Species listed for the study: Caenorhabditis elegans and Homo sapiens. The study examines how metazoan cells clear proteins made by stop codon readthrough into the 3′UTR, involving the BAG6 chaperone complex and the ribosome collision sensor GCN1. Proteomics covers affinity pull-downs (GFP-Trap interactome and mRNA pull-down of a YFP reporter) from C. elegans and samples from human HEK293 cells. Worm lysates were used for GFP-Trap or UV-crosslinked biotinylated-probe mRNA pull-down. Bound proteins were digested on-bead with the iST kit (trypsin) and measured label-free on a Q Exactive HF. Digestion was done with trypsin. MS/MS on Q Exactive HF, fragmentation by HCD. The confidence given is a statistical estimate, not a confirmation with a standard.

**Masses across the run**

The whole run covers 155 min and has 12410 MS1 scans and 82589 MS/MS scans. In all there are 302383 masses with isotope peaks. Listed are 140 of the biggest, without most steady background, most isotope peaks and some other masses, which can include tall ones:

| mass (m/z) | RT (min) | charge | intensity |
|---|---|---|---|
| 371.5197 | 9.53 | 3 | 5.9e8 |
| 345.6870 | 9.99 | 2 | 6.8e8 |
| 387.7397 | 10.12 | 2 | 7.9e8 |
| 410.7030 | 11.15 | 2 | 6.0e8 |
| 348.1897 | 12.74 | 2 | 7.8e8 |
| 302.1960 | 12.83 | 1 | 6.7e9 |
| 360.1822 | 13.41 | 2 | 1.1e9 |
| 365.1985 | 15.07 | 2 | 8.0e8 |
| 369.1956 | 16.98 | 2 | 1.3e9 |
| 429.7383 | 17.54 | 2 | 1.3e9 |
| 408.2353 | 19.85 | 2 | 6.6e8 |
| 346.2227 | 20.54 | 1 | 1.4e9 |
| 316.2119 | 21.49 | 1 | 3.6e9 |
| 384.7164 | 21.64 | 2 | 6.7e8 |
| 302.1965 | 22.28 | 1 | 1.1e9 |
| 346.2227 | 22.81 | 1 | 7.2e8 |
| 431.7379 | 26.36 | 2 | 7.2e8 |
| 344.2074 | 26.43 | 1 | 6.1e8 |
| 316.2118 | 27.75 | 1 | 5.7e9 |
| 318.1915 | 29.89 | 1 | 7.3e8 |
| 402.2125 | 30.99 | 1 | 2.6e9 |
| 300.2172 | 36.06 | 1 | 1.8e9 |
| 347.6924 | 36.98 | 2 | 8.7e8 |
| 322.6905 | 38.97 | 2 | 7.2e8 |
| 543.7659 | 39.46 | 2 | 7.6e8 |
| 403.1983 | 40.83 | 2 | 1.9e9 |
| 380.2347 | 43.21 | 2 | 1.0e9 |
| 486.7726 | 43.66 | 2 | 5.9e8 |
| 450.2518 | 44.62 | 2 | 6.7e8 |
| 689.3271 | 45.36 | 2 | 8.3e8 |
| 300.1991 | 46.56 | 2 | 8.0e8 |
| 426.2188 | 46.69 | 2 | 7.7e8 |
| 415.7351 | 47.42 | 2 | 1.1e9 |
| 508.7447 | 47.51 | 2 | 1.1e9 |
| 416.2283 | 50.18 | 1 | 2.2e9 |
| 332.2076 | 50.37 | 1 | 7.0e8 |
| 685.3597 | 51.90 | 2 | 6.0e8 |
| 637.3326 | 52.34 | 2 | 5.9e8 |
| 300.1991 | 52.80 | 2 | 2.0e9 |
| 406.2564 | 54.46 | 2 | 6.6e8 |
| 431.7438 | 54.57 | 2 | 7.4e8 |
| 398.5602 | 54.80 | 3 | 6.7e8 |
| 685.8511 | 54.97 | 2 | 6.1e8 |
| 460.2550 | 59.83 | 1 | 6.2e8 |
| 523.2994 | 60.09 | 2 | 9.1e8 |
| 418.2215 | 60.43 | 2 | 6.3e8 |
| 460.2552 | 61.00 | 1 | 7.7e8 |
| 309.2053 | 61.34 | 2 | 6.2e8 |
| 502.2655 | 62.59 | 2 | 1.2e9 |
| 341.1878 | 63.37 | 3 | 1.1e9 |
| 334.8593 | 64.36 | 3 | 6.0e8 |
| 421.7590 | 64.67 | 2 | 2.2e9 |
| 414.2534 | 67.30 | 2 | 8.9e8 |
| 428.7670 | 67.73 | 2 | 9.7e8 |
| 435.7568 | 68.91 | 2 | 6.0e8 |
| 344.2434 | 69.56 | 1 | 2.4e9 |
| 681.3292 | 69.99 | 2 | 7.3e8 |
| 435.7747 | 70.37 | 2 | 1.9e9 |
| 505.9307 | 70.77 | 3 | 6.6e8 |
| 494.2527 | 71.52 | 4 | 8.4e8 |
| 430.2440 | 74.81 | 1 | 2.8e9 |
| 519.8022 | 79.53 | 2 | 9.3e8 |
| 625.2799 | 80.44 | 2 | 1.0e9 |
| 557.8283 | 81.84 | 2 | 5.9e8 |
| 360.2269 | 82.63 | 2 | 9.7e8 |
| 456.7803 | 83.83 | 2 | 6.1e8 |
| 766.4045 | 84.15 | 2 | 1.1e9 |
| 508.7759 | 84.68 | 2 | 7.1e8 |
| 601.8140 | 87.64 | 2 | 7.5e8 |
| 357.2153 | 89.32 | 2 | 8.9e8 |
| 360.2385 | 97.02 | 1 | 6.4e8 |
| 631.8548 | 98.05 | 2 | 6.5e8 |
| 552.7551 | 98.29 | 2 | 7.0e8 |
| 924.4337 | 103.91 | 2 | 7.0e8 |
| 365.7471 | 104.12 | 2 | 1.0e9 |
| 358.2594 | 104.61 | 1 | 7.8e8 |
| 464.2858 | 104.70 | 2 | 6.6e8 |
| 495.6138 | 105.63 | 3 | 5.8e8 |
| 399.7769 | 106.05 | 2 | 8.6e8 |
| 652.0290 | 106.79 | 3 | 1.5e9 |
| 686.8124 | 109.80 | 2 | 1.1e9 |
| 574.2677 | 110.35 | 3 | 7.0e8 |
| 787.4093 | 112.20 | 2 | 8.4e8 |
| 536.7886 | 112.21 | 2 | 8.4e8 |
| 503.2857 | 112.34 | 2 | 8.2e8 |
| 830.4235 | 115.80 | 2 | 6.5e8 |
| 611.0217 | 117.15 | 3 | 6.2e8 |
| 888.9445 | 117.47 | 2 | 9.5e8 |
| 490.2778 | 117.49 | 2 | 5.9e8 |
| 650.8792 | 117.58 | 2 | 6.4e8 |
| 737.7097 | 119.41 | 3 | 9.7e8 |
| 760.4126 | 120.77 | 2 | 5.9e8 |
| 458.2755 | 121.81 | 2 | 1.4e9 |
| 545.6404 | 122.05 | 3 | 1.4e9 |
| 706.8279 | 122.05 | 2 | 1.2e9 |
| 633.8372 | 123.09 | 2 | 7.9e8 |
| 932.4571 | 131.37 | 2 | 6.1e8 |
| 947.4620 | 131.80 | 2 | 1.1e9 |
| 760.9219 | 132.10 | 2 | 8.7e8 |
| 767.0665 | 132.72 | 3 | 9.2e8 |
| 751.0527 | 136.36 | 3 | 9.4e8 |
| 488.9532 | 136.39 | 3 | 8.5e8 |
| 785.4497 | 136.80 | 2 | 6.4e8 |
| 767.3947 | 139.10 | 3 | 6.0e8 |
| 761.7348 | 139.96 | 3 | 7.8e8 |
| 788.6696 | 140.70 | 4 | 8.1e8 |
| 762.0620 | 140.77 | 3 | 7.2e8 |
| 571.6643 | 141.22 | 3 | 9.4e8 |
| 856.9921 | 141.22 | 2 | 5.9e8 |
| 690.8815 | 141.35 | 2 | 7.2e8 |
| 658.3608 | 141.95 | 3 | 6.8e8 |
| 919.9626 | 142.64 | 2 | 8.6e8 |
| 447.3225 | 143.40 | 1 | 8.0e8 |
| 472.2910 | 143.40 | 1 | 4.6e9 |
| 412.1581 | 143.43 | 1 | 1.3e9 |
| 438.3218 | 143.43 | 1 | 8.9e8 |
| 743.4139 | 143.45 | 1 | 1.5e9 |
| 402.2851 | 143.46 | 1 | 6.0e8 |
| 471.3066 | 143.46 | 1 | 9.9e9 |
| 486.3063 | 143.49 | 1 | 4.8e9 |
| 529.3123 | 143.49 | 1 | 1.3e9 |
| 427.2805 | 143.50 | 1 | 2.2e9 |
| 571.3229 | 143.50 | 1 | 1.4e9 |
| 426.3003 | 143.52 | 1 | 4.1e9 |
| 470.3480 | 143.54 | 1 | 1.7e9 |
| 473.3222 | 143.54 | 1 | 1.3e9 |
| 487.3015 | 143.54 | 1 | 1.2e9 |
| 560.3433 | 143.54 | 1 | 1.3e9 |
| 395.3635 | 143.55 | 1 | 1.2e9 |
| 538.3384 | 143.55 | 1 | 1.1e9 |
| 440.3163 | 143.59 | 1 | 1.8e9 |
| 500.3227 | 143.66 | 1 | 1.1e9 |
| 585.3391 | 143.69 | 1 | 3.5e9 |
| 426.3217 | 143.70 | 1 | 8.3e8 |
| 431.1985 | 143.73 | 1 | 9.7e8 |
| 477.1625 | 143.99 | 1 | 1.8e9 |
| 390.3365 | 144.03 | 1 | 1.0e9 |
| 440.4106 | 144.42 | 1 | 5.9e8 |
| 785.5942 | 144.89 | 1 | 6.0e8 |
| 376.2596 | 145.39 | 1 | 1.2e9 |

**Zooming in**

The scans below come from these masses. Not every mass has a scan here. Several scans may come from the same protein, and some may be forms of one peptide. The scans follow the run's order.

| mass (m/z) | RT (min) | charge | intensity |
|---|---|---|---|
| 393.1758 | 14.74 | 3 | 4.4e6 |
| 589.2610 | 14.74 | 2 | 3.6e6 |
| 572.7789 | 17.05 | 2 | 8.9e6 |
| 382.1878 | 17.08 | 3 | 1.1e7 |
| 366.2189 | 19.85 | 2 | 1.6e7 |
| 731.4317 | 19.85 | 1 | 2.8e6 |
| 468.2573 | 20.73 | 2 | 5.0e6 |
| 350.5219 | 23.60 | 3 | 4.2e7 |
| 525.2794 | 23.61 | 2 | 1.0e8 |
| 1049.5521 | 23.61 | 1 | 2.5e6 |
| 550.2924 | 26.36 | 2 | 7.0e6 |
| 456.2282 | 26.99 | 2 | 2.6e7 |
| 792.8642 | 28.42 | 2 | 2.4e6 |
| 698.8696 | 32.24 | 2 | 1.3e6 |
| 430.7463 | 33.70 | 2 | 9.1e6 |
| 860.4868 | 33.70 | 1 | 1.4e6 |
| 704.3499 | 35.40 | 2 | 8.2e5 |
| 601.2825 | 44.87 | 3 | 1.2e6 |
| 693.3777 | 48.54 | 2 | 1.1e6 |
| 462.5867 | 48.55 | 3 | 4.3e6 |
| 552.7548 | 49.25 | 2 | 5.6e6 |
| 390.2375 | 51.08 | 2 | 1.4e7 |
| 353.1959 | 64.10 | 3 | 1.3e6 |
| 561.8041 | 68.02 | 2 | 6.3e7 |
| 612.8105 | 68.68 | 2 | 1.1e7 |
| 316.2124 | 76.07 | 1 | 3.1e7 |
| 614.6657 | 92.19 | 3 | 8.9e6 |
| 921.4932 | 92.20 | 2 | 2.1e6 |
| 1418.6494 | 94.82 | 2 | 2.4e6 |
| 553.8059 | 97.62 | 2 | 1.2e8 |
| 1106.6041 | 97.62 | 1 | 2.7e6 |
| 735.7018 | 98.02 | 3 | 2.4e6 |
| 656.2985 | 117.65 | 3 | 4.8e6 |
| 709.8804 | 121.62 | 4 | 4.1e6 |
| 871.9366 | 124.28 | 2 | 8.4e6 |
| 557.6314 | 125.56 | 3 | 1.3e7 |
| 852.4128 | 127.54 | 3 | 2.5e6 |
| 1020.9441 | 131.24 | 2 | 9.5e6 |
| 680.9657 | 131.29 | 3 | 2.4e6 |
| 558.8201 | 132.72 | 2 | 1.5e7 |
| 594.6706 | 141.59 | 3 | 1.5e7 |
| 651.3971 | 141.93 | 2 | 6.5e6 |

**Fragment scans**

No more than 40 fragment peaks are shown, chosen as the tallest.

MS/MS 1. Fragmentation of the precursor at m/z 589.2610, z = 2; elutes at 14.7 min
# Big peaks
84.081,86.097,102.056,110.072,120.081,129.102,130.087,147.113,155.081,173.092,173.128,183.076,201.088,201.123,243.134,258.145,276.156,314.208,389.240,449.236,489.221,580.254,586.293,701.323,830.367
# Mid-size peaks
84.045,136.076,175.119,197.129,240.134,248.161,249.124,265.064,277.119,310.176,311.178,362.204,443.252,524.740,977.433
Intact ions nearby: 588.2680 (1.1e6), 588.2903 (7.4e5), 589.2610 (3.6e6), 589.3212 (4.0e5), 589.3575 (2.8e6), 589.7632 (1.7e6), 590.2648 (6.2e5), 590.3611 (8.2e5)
Ions assigned:
120.08 → F immonium
147.11 → y1+
129.10 → y1-H2O+
173.09 → a2+
201.09 → b2+
84.08 → K-NH3 immonium
489.22 → y8++
130.09 → y1-NH3+
110.07 → H immonium
102.06 → a1+
580.25 → parent-H2O++
586.29 → y5+
183.08 → b2-H2O+
701.32 → y6+
449.24 → y4+
830.37 → y7+
977.43 → y8+
248.16 → y2+
277.12 → int. FE
524.74 → y9++
84.05 → E-H2O immonium
362.20 → y3+
249.12 → int. FE-CO
Proposed peptide: EAFEDHSNTK [firm, 99%]
From: EF-hand domain-containing protein (CELE_W09G12.7, O45198)

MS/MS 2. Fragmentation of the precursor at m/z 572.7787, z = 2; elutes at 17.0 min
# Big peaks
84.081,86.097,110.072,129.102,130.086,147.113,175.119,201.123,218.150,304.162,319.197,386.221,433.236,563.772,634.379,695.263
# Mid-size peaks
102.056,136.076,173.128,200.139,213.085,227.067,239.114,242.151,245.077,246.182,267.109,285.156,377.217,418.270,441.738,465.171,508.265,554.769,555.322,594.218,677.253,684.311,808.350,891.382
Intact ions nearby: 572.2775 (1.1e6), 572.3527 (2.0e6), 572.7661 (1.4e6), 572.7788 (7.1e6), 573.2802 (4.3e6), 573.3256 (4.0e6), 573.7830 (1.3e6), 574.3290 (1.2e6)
Ions assigned:
147.11 → y1+
129.10 → y1-H2O+
130.09 → y1-NH3+
110.07 → H immonium
218.15 → y2+
84.08 → K-NH3 immonium
86.10 → L/I immonium
563.77 → parent-H2O++
634.38 → y6+
319.20 → y3+
386.22 → y7++
695.26 → b6-H2O+
201.12 → y2-NH3+
441.74 → y8-H2O++
102.06 → a1+
267.11 → int. EH
377.22 → y7-H2O++
508.27 → y9++
245.08 → b2+
227.07 → b2-H2O+
594.22 → b5-H2O+
808.35 → b7-H2O+
200.14 → y2-H2O+
239.11 → int. HT
Proposed peptide: EDEHTTITAK [firm, 99%]
From: Nicotinic receptor-associated protein 4 (nra-4, H2KYE0)

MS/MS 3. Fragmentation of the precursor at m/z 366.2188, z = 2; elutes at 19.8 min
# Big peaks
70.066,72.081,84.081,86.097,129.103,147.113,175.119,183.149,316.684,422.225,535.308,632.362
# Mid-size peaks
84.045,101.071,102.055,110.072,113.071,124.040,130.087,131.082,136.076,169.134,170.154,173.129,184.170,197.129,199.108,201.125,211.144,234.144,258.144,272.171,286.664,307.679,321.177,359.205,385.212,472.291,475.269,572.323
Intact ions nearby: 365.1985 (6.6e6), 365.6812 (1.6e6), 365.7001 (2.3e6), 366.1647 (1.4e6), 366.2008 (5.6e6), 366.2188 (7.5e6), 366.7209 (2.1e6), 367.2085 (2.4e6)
Ions assigned:
86.10 → L/I immonium
70.07 → P immonium
316.68 → y6++
72.08 → V immonium
422.23 → y4+
147.11 → y1+
129.10 → y1-H2O+
183.15 → int. PL-CO
84.08 → K-NH3 immonium
535.31 → y5+
632.36 → y6+
130.09 → y1-NH3+
211.14 → int. PL
321.18 → y3+
234.14 → y2+
169.13 → a2+
197.13 → b2+
307.68 → y6-H2O++
Proposed peptide: VPLTSSK [firm, 99%]
From: Nicotinic receptor-associated protein 4 (nra-4, H2KYE0) (or a close relative)

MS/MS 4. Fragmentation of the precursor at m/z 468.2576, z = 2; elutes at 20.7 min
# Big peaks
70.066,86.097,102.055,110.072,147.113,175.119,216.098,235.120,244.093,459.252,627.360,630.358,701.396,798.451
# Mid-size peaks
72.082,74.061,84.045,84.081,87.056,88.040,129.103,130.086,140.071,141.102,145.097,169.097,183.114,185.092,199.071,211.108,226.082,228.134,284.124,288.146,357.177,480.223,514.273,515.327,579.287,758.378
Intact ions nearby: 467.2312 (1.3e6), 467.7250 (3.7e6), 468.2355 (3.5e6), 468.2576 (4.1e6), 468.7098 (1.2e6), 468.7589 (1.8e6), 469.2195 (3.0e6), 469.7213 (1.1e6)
Ions assigned:
110.07 → H immonium
459.25 → parent-H2O++
175.12 → y1+
70.07 → P immonium
235.12 → b2+
798.45 → y8+
701.40 → y7+
630.36 → y6+
72.08 → V immonium
88.04 → D immonium
288.15 → b3-H2O+
284.12 → int. PAD
515.33 → y5+
Proposed peptide: HPADVVAAR [firm, 99%]
From: Probable endochitinase (cht-1, Q11174)

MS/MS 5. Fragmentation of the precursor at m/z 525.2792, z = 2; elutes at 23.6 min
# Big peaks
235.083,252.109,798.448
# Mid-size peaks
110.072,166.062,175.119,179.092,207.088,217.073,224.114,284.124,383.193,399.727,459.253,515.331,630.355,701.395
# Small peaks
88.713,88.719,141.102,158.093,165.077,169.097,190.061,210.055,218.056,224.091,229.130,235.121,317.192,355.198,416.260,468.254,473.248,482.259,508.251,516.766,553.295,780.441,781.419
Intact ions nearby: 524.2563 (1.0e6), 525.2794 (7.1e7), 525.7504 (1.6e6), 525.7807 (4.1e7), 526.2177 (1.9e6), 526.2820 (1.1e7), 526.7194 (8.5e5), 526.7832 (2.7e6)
Relative to scan 4, this peptide measures about 114.04 Da heavier. Recurring here: scan 4's y1+, y5+, y6+, y7+ and y8+.
Ions assigned:
798.45 → y8+
235.08 → b2-NH3+
252.11 → b2+
110.07 → H immonium
224.11 → a2+
515.33 → y5+
701.40 → y7+
175.12 → y1+
399.73 → y8++
630.36 → y6+
383.19 → int. PADV
459.25 → y9-H2O++
284.12 → int. PAD
516.77 → parent-NH3++
482.26 → int. PADVV
169.10 → int. PA
416.26 → y4+
468.25 → y9++
141.10 → int. PA-CO
158.09 → y1-NH3+
317.19 → y3+
553.30 → int. PADVVA
781.42 → y8-NH3+
229.13 → y2-NH3+
780.44 → y8-H2O+
Proposed peptide: NHPADVVAAR [firm, 99%]
From: Probable endochitinase (cht-1, Q11174)

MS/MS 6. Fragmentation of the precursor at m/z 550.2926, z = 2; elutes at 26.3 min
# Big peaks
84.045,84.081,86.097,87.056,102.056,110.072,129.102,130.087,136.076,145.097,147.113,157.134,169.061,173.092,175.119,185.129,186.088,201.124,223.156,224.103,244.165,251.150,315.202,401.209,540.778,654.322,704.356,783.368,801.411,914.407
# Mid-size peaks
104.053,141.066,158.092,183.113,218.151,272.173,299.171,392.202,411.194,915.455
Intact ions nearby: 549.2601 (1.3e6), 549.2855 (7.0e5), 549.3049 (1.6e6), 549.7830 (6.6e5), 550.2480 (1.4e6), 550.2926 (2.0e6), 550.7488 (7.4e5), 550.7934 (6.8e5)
Ions assigned:
157.13 → a2+
86.10 → L/I immonium
801.41 → y9+
185.13 → b2+
129.10 → y1-H2O+
147.11 → y1+
401.21 → y9++
84.08 → K-NH3 immonium
201.12 → y2-NH3+
87.06 → N immonium
130.09 → y1-NH3+
704.36 → y8+
315.20 → y3+
218.15 → y2+
299.17 → b3+
915.46 → y10+
392.20 → y9-H2O++
Proposed peptide: AINPGTSGSPAK [firm, 99%]
From: Probable endochitinase (cht-1, Q11174)

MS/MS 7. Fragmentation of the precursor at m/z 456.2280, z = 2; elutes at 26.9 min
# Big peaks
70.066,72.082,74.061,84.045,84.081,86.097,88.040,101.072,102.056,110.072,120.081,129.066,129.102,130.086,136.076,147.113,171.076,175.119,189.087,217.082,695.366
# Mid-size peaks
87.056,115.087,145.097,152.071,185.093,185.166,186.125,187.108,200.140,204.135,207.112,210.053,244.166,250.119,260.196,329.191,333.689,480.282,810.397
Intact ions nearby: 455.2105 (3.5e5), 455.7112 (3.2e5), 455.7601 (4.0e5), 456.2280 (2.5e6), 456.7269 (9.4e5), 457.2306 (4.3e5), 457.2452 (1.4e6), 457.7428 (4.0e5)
Ions assigned:
86.10 → L/I immonium
136.08 → Y immonium
147.11 → y1+
129.10 → y1-H2O+
74.06 → a1+
84.08 → K-NH3 immonium
189.09 → a2+
217.08 → b2+
130.09 → y1-NH3+
84.05 → Q-NH3 immonium
695.37 → y6+
88.04 → D immonium
101.07 → Q immonium
480.28 → y4+
260.20 → y2+
810.40 → y7+
Proposed peptide: TDSQGYLK [firm, 99%]
From: Nicotinic receptor-associated protein 4 (nra-4, H2KYE0)

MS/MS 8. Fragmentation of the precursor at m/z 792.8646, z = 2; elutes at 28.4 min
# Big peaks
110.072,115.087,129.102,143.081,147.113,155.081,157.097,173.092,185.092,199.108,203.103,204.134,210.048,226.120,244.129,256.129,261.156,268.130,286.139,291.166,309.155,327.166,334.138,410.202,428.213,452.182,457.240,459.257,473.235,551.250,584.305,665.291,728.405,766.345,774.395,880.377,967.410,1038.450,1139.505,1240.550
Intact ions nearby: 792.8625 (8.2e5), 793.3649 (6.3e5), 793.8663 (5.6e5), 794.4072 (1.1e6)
Ions assigned: no ion series assigned
Proposed peptide: no peptide assigned

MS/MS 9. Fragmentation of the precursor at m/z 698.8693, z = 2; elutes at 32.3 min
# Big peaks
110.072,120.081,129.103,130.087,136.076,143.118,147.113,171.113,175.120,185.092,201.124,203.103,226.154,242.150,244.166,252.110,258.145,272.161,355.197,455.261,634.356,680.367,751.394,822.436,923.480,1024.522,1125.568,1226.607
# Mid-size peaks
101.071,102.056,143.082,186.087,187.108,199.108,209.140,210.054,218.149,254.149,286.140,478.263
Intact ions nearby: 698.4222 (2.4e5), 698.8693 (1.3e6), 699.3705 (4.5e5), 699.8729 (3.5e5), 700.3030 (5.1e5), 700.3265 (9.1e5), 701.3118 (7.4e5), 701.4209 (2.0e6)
Ions assigned:
244.17 → a3+
822.44 → y8+
171.11 → b2+
143.12 → a2+
923.48 → y9+
751.39 → y7+
1024.52 → y10+
185.09 → int. TT-H2O
175.12 → y1+
680.37 → y6+
355.20 → b4-H2O+
1125.57 → y11+
272.16 → b3+
201.12 → int. VT
203.10 → int. TT
1226.61 → y12+
254.15 → b3-H2O+
143.08 → int. AA
478.26 → y4+
Proposed peptide: AVTTTTAATTTTTR [firm, 99%]
From: Probable endochitinase (cht-1, Q11174)

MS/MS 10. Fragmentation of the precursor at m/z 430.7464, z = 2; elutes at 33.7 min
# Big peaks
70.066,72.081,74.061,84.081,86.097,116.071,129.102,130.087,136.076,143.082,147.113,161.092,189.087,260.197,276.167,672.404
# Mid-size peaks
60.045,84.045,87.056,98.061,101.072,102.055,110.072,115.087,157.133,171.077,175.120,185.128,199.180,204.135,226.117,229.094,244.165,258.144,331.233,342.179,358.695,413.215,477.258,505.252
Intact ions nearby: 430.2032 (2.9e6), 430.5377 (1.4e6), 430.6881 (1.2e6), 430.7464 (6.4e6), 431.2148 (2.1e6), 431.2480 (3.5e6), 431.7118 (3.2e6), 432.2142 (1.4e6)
Ions assigned:
86.10 → L/I immonium
161.09 → a2+
147.11 → y1+
129.10 → y1-H2O+
189.09 → b2+
74.06 → T immonium
130.09 → y1-NH3+
84.08 → K-NH3 immonium
260.20 → y2+
672.40 → y6+
60.05 → a1+
342.18 → int. NNL
171.08 → b2-H2O+
331.23 → y3+
229.09 → int. NN
413.22 → int. NNLA
87.06 → N immonium
185.13 → int. LA
157.13 → int. LA-CO
Proposed peptide: STNNLALK [firm, 98%]
From: Papilin (mig-6, O76840)

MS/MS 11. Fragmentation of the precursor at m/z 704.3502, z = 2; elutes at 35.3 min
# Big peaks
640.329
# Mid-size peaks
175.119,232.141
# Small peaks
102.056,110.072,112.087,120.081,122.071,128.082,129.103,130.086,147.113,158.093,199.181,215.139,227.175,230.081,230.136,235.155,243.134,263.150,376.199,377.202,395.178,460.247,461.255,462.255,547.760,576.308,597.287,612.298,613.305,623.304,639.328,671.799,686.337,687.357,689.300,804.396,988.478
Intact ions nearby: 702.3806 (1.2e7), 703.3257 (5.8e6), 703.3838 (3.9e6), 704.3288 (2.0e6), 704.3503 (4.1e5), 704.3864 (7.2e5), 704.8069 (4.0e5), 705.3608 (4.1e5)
Ions assigned:
175.12 → y1+
199.18 → a2+
158.09 → y1-NH3+
227.18 → b2+
804.40 → y7+
112.09 → R-NH3 immonium
988.48 → y9-CH4SO+
102.06 → E immonium
576.31 → y5+
Proposed peptide: LLETM(+15.99)NNTTAQR [good, 90%]
From: Biogenesis of lysosome-related organelles complex 1 subunit 2 (blos-2, Q95XD3)

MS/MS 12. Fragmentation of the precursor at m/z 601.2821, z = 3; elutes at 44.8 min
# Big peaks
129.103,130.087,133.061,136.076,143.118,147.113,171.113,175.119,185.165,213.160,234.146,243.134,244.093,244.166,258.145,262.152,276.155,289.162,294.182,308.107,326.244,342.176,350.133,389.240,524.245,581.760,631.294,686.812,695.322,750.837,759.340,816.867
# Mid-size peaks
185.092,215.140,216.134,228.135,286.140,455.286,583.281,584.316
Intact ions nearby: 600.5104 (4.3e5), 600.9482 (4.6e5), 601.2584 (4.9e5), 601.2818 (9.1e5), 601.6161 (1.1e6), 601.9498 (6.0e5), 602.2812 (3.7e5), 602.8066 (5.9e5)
Ions assigned: no ion series assigned
Proposed peptide: no reliable match

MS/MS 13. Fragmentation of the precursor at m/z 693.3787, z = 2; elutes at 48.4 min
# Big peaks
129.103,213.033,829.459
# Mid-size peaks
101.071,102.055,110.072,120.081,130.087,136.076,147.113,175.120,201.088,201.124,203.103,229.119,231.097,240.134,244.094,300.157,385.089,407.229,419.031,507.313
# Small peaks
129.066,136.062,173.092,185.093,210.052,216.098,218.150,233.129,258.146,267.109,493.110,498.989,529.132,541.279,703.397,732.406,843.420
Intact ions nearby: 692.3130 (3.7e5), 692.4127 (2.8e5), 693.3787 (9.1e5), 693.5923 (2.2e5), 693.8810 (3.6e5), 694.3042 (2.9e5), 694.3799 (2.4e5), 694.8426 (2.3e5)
Ions assigned:
129.10 → y1-H2O+
829.46 → y8+
229.12 → b2+
147.11 → y1+
201.12 → a2+
300.16 → b3+
130.09 → y1-NH3+
102.06 → E immonium
120.08 → F immonium
101.07 → Q immonium
218.15 → y2+
732.41 → y7+
541.28 → int. PPQAF
Proposed peptide: VEAEKPPQAFAAK [firm, 99%]
From: Nicotinic receptor-associated protein 4 (nra-4, H2KYE0)

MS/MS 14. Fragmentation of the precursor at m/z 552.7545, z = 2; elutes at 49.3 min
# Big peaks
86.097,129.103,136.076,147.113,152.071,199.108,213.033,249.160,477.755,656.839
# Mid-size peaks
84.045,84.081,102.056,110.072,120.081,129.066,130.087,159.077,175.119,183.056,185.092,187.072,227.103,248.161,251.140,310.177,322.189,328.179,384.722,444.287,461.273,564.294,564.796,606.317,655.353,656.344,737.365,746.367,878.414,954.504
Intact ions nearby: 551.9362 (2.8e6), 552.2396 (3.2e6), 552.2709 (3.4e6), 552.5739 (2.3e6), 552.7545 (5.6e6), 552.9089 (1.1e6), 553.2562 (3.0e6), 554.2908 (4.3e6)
Ions assigned:
136.08 → Y immonium
147.11 → y1+
129.10 → y1-H2O+
199.11 → a2+
130.09 → y1-NH3+
84.08 → K-NH3 immonium
102.06 → E immonium
310.18 → y2+
227.10 → b2+
120.08 → F immonium
84.05 → E-H2O immonium
878.41 → y7+
Proposed peptide: PESGNFYYK [tentative, 50%]
From: Papilin (mig-6, O76840), if the peptide is right

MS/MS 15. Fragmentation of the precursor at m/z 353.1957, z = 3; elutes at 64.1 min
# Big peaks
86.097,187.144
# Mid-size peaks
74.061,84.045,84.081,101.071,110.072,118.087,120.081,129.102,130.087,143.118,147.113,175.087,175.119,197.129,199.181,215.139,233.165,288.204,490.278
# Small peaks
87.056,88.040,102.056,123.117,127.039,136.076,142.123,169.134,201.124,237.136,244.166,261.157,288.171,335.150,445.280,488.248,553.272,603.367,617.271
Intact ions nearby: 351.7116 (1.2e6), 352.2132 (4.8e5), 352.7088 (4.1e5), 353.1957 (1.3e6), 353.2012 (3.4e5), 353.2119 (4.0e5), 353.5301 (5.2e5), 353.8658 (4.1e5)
Ions assigned:
86.10 → L/I immonium
129.10 → y1-H2O+
147.11 → y1+
84.08 → K-NH3 immonium
199.18 → a2+
130.09 → y1-NH3+
74.06 → y1++
110.07 → H immonium
84.05 → E-H2O immonium
553.27 → y5-CH4SO+
617.27 → y5+
102.06 → E immonium
Proposed peptide: LLTLEGHM(+15.99)K [fair, 65%]
From: Nicotinic receptor-associated protein 4 (nra-4, H2KYE0), if the peptide is right

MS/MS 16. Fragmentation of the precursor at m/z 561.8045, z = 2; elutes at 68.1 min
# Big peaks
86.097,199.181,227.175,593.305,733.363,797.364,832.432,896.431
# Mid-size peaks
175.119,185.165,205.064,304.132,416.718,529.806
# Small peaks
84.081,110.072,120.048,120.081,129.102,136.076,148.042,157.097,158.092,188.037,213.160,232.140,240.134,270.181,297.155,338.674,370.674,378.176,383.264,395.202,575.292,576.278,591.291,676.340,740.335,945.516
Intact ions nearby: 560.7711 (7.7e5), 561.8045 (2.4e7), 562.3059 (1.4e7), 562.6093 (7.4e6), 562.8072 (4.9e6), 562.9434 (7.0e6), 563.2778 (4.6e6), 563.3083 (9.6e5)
Ions assigned:
199.18 → a2+
86.10 → L/I immonium
832.43 → y8-CH4SO+
593.31 → y5+
227.18 → b2+
733.36 → y7-CH4SO+
896.43 → y8+
797.36 → y7+
304.13 → int. VGM(+15.99)
175.12 → y1+
185.17 → int. IV-CO
529.81 → parent-CH4SO++
205.06 → int. GM(+15.99)
576.28 → y5-NH3+
297.16 → y5++
383.26 → b4+
676.34 → y6-CH4SO+
945.52 → y9-CH4SO+
157.10 → int. VG
338.67 → y6-CH4SO++
395.20 → y3+
136.08 → Y immonium
232.14 → y2+
270.18 → int. IVG
740.34 → y6+
370.67 → y6++
213.16 → int. IV
575.29 → y5-H2O+
129.10 → int. VG-CO
378.18 → y3-NH3+
158.09 → y1-NH3+
Proposed peptide: IIVGM(+15.99)PTYGR [firm, 99%]
From: Probable endochitinase (cht-1, Q11174)

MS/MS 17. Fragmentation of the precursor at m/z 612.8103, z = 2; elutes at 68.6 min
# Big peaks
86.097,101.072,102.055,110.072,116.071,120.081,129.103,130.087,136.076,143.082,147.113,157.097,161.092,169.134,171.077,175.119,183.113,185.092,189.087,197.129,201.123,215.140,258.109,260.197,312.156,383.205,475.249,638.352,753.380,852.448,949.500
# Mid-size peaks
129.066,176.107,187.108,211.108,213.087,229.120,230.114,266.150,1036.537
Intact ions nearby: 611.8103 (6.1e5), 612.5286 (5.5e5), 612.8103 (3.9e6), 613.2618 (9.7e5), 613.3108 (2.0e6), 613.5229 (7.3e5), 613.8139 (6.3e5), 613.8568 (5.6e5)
Ions assigned:
171.08 → b2-H2O+
86.10 → L/I immonium
169.13 → int. PV-CO
753.38 → y6+
147.11 → y1+
197.13 → int. PV
475.25 → y8++
136.08 → Y immonium
949.50 → y8+
129.10 → y1-H2O+
258.11 → b3-H2O+
852.45 → y7+
189.09 → b2+
161.09 → a2+
638.35 → y5+
185.09 → int. SP
130.09 → y1-NH3+
157.10 → int. SP-CO
312.16 → int. PVD
101.07 → Q immonium
260.20 → y2+
1036.54 → y9+
Proposed peptide: STSPVDYSQLK [firm, 99%]
From: Nicotinic receptor-associated protein 4 (nra-4, H2KYE0)

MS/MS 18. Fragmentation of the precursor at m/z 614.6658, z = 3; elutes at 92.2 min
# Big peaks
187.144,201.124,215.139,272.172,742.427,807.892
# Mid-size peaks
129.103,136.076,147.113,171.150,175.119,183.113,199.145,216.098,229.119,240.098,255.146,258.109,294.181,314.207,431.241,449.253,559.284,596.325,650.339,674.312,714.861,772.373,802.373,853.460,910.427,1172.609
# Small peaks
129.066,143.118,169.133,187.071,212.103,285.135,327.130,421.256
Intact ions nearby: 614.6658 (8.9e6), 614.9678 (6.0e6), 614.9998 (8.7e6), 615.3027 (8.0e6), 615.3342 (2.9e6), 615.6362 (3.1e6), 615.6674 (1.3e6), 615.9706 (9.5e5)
Ions assigned:
187.14 → a2+
215.14 → b2+
742.43 → y6+
201.12 → int. VE-CO
431.24 → y3+
171.15 → int. VV-CO
294.18 → y2+
314.21 → b3+
199.15 → int. VV
229.12 → int. VE
240.10 → int. EQ-H2O
147.11 → y1+
1172.61 → y10+
853.46 → y7-NH3+
449.25 → int. PTIH
129.10 → y1-H2O+
258.11 → int. EQ
216.10 → int. QS
285.14 → int. HF
Proposed peptide: TLVVEQSNTQPTIHFK [good, 90%]
From: Nicotinic receptor-associated protein 4 (nra-4, H2KYE0)

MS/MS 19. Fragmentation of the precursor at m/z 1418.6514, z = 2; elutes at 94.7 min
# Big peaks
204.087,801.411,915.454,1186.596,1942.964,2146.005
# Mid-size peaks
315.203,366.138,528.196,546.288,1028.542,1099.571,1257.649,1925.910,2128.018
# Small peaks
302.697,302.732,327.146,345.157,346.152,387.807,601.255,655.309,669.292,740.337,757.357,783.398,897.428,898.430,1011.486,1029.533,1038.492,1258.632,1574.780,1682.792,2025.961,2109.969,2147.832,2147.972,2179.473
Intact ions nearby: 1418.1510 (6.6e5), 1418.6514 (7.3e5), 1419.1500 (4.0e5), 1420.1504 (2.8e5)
Ions assigned:
204.09 → ox HexNAc
801.41 → y9+
2146.01 → Y1+
915.45 → y10+
1942.96 → Y0+
1186.60 → y13+
1028.54 → y11+
366.14 → ox HexHexNAc
1099.57 → y12+
315.20 → y3+
528.20 → ox Hex2HexNAc
546.29 → y6+
1257.65 → y14+
669.29 → b6-NH3+
898.43 → y10-NH3+
1011.49 → b10-NH3+
345.16 → b3+
757.36 → b7+
783.40 → y9-H2O+
740.34 → b7-NH3+
327.15 → b3-H2O+
897.43 → b9-H2O+
Proposed peptide: GWTLNN(+892.32)ASAINPGTSGSPAK picked at isotope +1 [good, 90%]
From: Probable endochitinase (cht-1, Q11174)

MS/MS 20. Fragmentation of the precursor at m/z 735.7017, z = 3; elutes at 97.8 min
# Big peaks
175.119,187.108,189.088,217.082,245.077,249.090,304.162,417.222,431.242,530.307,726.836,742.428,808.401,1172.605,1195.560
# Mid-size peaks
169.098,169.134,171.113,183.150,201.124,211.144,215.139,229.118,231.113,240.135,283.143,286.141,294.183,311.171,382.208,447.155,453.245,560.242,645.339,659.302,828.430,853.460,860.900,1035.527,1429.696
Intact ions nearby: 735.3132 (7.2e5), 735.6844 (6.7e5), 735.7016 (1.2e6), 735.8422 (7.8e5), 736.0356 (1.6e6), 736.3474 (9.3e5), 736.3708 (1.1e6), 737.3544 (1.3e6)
Compared with scan 18, this peptide measures about 363.11 Da heavier. The peaks in common include scan 18's y2+, y3+, y6+ and y10+.
Ions assigned:
742.43 → y6+
217.08 → b2+
431.24 → y3+
189.09 → a2+
1172.61 → y10+
294.18 → y2+
447.16 → b4-H2O+
853.46 → y7-NH3+
560.24 → b5-H2O+
659.30 → b6-H2O+
1429.70 → y12+
Proposed peptide: SEM(+15.99)TLVVEQSNTQPTIHFK [good, 90%]
From: Nicotinic receptor-associated protein 4 (nra-4, H2KYE0)

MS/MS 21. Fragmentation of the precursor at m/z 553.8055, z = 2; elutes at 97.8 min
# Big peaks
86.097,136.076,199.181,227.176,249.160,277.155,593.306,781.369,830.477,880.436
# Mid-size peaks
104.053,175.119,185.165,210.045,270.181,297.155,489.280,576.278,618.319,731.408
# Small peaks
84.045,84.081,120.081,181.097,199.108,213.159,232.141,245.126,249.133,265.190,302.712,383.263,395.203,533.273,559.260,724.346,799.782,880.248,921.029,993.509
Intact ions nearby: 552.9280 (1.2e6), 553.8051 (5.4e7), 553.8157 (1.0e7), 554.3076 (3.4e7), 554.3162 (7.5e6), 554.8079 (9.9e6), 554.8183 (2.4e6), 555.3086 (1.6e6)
Relative to scan 16, the neutral mass is about 16.00 Da lighter. The peaks in common include that scan's b2+, b4+, y1+, y2+, y3+, y5+ and y5++. Shifted by that mass: scan 16's y6+ to 724.35, y7+ to 781.37, y8+ to 880.44.
Ions assigned:
86.10 → L/I immonium
199.18 → a2+
880.44 → y8+
227.18 → b2+
593.31 → y5+
781.37 → y7+
136.08 → Y immonium
104.05 → M immonium
175.12 → y1+
297.16 → y5++
576.28 → y5-NH3+
185.17 → int. IV-CO
270.18 → int. IVG
993.51 → y9+
724.35 → y6+
213.16 → int. IV
181.10 → int. PT-H2O
199.11 → int. PT
232.14 → y2+
395.20 → y3+
383.26 → b4+
Proposed peptide: IIVGMPTYGR [firm, 99%]
From: Probable endochitinase (cht-1, Q11174)

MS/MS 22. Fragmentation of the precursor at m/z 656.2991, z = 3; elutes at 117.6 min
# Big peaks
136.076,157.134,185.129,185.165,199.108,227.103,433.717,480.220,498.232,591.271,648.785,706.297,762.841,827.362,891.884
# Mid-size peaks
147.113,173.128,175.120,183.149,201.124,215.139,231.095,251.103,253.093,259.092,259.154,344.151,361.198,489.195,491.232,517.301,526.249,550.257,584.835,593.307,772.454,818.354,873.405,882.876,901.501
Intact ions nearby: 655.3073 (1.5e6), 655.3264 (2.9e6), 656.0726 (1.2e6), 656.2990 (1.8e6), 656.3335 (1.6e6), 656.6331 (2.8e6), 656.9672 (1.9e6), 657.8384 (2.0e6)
Ions assigned:
157.13 → a2+
591.27 → y9++
891.88 → y14++
433.72 → y6++
648.79 → y10++
185.13 → b2+
706.30 → y11++
762.84 → y12++
827.36 → y13++
517.30 → y3+
175.12 → y1+
882.88 → y14-H2O++
259.09 → int. EE
491.23 → y7++
259.15 → y3++
361.20 → y2+
818.35 → y13-H2O++
Proposed peptide: AIEELDDAEDFSDRWR [firm, 99%]
From: EF-hand domain-containing protein (CELE_W09G12.7, O45198)

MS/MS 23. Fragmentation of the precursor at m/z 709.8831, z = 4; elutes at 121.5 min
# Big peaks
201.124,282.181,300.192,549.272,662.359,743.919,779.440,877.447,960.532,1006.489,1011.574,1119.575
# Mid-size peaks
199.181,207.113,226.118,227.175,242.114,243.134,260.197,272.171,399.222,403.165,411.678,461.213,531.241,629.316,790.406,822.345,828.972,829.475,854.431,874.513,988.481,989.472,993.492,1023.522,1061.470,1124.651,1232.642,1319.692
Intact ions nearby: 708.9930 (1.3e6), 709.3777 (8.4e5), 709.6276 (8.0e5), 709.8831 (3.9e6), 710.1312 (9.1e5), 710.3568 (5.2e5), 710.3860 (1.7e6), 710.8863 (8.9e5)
Ions assigned:
743.92 → y12++
1011.57 → y8+
779.44 → y13++
822.35 → b7+
874.51 → y7+
411.68 → b7++
829.48 → y14++ M+1
403.17 → b7-NH3++
531.24 → b10-H2O++
1061.47 → b10-H2O+
1124.65 → y9+
828.97 → y14++
461.21 → b8++
272.17 → y2+
Proposed peptide: NNNDHVQVASVVAPQHLHYLVNLPR picked at isotope +2 [good, 90%]
From: Nicotinic receptor-associated protein 4 (nra-4, H2KYE0)

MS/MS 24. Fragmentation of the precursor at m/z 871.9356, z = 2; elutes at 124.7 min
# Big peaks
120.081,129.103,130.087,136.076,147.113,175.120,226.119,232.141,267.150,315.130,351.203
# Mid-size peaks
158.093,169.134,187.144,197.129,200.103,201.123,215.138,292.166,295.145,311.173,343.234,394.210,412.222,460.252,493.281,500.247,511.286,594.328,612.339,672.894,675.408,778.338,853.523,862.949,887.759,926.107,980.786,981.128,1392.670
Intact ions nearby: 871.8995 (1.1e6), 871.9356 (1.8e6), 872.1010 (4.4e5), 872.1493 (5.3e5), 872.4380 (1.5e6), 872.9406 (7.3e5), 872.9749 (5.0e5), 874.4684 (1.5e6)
Ions assigned:
120.08 → F immonium
147.11 → y1+
136.08 → Y immonium
129.10 → y1-H2O+
130.09 → y1-NH3+
351.20 → y3+
1392.67 → b12+
778.34 → b6+
500.25 → b4+
Proposed peptide: RVEDYDITATLDGFK [good, 90%]
From: Nicotinic receptor-associated protein 4 (nra-4, H2KYE0)

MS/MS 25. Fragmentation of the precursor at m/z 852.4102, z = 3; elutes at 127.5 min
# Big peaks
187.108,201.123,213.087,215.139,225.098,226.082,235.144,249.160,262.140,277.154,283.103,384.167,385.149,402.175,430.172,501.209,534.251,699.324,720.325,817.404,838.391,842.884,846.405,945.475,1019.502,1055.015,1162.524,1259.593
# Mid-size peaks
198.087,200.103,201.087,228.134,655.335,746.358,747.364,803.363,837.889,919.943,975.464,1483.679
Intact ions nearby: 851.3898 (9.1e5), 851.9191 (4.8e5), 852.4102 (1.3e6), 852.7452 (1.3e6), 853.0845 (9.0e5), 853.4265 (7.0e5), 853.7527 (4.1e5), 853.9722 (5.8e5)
Ions assigned:
1259.59 → y11+
430.17 → b4-NH3+
201.12 → int. IS
1019.50 → y18++
720.33 → y6+
226.08 → b2-NH3+
1162.52 → y10+
225.10 → b2-H2O+
283.10 → b3-NH3+
262.14 → y2+
846.41 → parent-H2O+++
534.25 → y5+
1055.02 → b19++
699.32 → b7-H2O+
501.21 → b5-NH3+
1483.68 → y13+
975.46 → y17-NH3++
201.09 → int. AE
200.10 → int. AQ
919.94 → y16++
Proposed peptide: QNGFAAQIEISHPAEIEWSNADK [good, 90%]
From: Nicotinic receptor-associated protein 4 (nra-4, H2KYE0)

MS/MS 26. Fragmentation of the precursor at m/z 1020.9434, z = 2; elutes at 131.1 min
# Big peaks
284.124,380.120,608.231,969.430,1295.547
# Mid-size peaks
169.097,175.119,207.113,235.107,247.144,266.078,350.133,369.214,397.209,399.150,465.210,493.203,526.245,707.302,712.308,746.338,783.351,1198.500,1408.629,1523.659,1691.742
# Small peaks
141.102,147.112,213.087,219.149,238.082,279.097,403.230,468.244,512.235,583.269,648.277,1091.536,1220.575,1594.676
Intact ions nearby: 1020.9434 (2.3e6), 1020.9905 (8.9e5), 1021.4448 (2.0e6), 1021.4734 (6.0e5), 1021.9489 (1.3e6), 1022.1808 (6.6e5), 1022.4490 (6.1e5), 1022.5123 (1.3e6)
Ions assigned:
1295.55 → y11+
284.12 → int. DPA
969.43 → y8+
399.15 → int. DPAD
1408.63 → y12+
526.25 → y4+
712.31 → y6+
783.35 → y7+
397.21 → int. PADL
1523.66 → y13+
207.11 → a2+
746.34 → b7+
175.12 → y1+
235.11 → b2+
1691.74 → y15+
1198.50 → y10+
169.10 → int. PA
350.13 → b3+
213.09 → int. DP
141.10 → int. PA-CO
279.10 → int. YD
1594.68 → y14+
648.28 → y11++
Proposed peptide: AYDPADLPNDWAGEGMYR [firm, 99%]
From: Probable endochitinase (cht-1, Q11174)

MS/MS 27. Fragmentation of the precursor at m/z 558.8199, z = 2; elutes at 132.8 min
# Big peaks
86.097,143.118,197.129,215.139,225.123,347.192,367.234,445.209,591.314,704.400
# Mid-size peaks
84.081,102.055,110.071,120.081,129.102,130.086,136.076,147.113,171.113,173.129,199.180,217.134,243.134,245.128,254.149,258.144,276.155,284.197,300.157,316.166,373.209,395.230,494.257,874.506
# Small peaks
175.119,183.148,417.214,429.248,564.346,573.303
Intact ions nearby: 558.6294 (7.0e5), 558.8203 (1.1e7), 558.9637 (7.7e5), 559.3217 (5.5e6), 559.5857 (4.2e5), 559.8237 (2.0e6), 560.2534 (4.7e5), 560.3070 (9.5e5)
Ions assigned:
86.10 → L/I immonium
591.31 → y5+
215.14 → a2+
143.12 → int. LG-CO
704.40 → y6+
225.12 → b2-H2O+
347.19 → y3+
445.21 → int. PFAE
316.17 → int. PFA
245.13 → int. PF
874.51 → y8+
120.08 → F immonium
300.16 → b3+
243.13 → b2+
395.23 → b4-H2O+
147.11 → y1+
217.13 → int. PF-CO
102.06 → a1+
276.16 → y2+
129.10 → y1-H2O+
494.26 → y4+
171.11 → int. LG
258.14 → y2-H2O+
84.08 → K-NH3 immonium
130.09 → y1-NH3+
284.20 → int. LGI
573.30 → y5-H2O+
429.25 → int. IPFA
Proposed peptide: ELGIIPFAEK [firm, 99%]
From: Saposin B-type domain-containing protein (spp-14, Q2XN18)

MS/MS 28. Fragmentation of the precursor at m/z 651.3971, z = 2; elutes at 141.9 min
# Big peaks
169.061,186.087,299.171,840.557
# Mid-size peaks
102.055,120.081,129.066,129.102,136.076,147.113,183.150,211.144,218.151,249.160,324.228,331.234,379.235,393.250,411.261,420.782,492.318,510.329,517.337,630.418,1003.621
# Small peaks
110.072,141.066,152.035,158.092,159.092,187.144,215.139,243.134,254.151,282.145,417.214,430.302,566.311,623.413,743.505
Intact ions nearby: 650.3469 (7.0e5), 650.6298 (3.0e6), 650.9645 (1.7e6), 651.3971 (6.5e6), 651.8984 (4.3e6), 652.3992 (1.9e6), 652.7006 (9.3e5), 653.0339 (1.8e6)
Ions assigned:
186.09 → b2+
299.17 → b3+
840.56 → y8+
169.06 → b2-NH3+
211.14 → int. PL
136.08 → Y immonium
324.23 → int. PLI
510.33 → int. PLISV
147.11 → y1+
517.34 → y5+
183.15 → int. PL-CO
411.26 → int. PLIS
1003.62 → y9+
420.78 → y8++
630.42 → y6+
331.23 → y3+
129.10 → y1-H2O+
218.15 → y2+
623.41 → int. PLISVI
158.09 → a2+
743.51 → y7+
430.30 → y4+
282.15 → b3-NH3+
Proposed peptide: GQLYPLISVIAK [firm, 99%]
From: Probable endochitinase (cht-1, Q11174)

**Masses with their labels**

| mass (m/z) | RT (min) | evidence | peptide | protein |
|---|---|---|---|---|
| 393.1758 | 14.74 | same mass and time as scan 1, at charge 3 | EAFEDHSNTK | EF-hand domain-containing protein (O45198) |
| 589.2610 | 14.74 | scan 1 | EAFEDHSNTK | EF-hand domain-containing protein (O45198) |
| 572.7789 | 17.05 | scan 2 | EDEHTTITAK | nra-4 |
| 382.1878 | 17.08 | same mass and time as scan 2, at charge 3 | EDEHTTITAK | nra-4 |
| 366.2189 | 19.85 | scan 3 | VPLTSSK | nra-4 (or a close relative) |
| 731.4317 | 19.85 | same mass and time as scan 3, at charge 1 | VPLTSSK | nra-4 (or a close relative) |
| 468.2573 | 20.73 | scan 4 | HPADVVAAR | cht-1 |
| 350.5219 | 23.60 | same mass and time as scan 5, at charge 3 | NHPADVVAAR | cht-1 |
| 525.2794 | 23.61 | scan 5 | NHPADVVAAR | cht-1 |
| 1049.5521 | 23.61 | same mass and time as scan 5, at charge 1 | NHPADVVAAR | cht-1 |
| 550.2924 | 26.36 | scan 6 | AINPGTSGSPAK | cht-1 |
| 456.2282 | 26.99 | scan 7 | TDSQGYLK | nra-4 |
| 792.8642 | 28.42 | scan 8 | no label | - |
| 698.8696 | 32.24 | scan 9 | AVTTTTAATTTTTR | cht-1 |
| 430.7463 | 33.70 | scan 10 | STNNLALK | mig-6 |
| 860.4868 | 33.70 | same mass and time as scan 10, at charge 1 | STNNLALK | mig-6 |
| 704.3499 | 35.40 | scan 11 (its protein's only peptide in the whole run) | LLETM(+15.99)NNTTAQR | blos-2 (rests on one peptide) |
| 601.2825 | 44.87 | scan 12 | no label | - |
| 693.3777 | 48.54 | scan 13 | VEAEKPPQAFAAK | nra-4 |
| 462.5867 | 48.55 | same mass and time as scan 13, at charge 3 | VEAEKPPQAFAAK | nra-4 |
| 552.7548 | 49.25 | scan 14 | PESGNFYYK (uncertain) | mig-6, if the peptide is right |
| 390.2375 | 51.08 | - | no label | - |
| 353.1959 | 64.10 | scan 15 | LLTLEGHM(+15.99)K (uncertain) | nra-4, if the peptide is right |
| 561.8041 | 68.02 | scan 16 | IIVGM(+15.99)PTYGR | cht-1 |
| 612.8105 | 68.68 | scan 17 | STSPVDYSQLK | nra-4 |
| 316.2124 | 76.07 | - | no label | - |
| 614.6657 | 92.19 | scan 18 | TLVVEQSNTQPTIHFK | nra-4 |
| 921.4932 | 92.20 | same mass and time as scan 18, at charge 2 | TLVVEQSNTQPTIHFK | nra-4 |
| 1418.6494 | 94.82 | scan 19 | GWTLNN(+892.32)ASAINPGTSGSPAK picked at isotope +1 | cht-1 |
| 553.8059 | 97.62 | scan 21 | IIVGMPTYGR | cht-1 |
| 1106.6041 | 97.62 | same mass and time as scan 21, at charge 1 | IIVGMPTYGR | cht-1 |
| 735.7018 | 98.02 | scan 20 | SEM(+15.99)TLVVEQSNTQPTIHFK | nra-4 |
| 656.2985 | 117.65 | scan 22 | AIEELDDAEDFSDRWR | EF-hand domain-containing protein (O45198) |
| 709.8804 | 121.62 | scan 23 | NNNDHVQVASVVAPQHLHYLVNLPR picked at isotope +2 | nra-4 |
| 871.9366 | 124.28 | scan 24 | RVEDYDITATLDGFK | nra-4 |
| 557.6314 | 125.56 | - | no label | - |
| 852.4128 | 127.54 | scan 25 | QNGFAAQIEISHPAEIEWSNADK | nra-4 |
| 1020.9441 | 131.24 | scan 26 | AYDPADLPNDWAGEGMYR | cht-1 |
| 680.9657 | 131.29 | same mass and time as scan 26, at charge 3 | AYDPADLPNDWAGEGMYR | cht-1 |
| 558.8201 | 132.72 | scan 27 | ELGIIPFAEK | spp-14 |
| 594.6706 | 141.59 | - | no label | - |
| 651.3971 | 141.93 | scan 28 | GQLYPLISVIAK | cht-1 |

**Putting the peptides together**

- Scans 1 and 22: 2 peptides of EF-hand domain-containing protein (CELE_W09G12.7, O45198). These scans cover residues 9-18 and 30-45 of its 433 residues.
- Scans 2, 3, 7, 13, 17, 18, 20, 23, 24 and 25: 10 peptides of Nicotinic receptor-associated protein 4 (nra-4, H2KYE0). These scans cover residues 29-39, 334-341, 347-356, 527-568, 758-772, 999-1023, 1032-1044 and 1059-1065 of its 1123 residues. 1 of the peptides could also come from a close relative. Scan 15 may belong here too.
- Scans 4, 5, 6, 9, 16, 19, 21, 26 and 28: 8 peptides of Probable endochitinase (cht-1, Q11174). These scans cover residues 27-36, 100-117, 295-324, 410-421 and 455-468 of its 617 residues.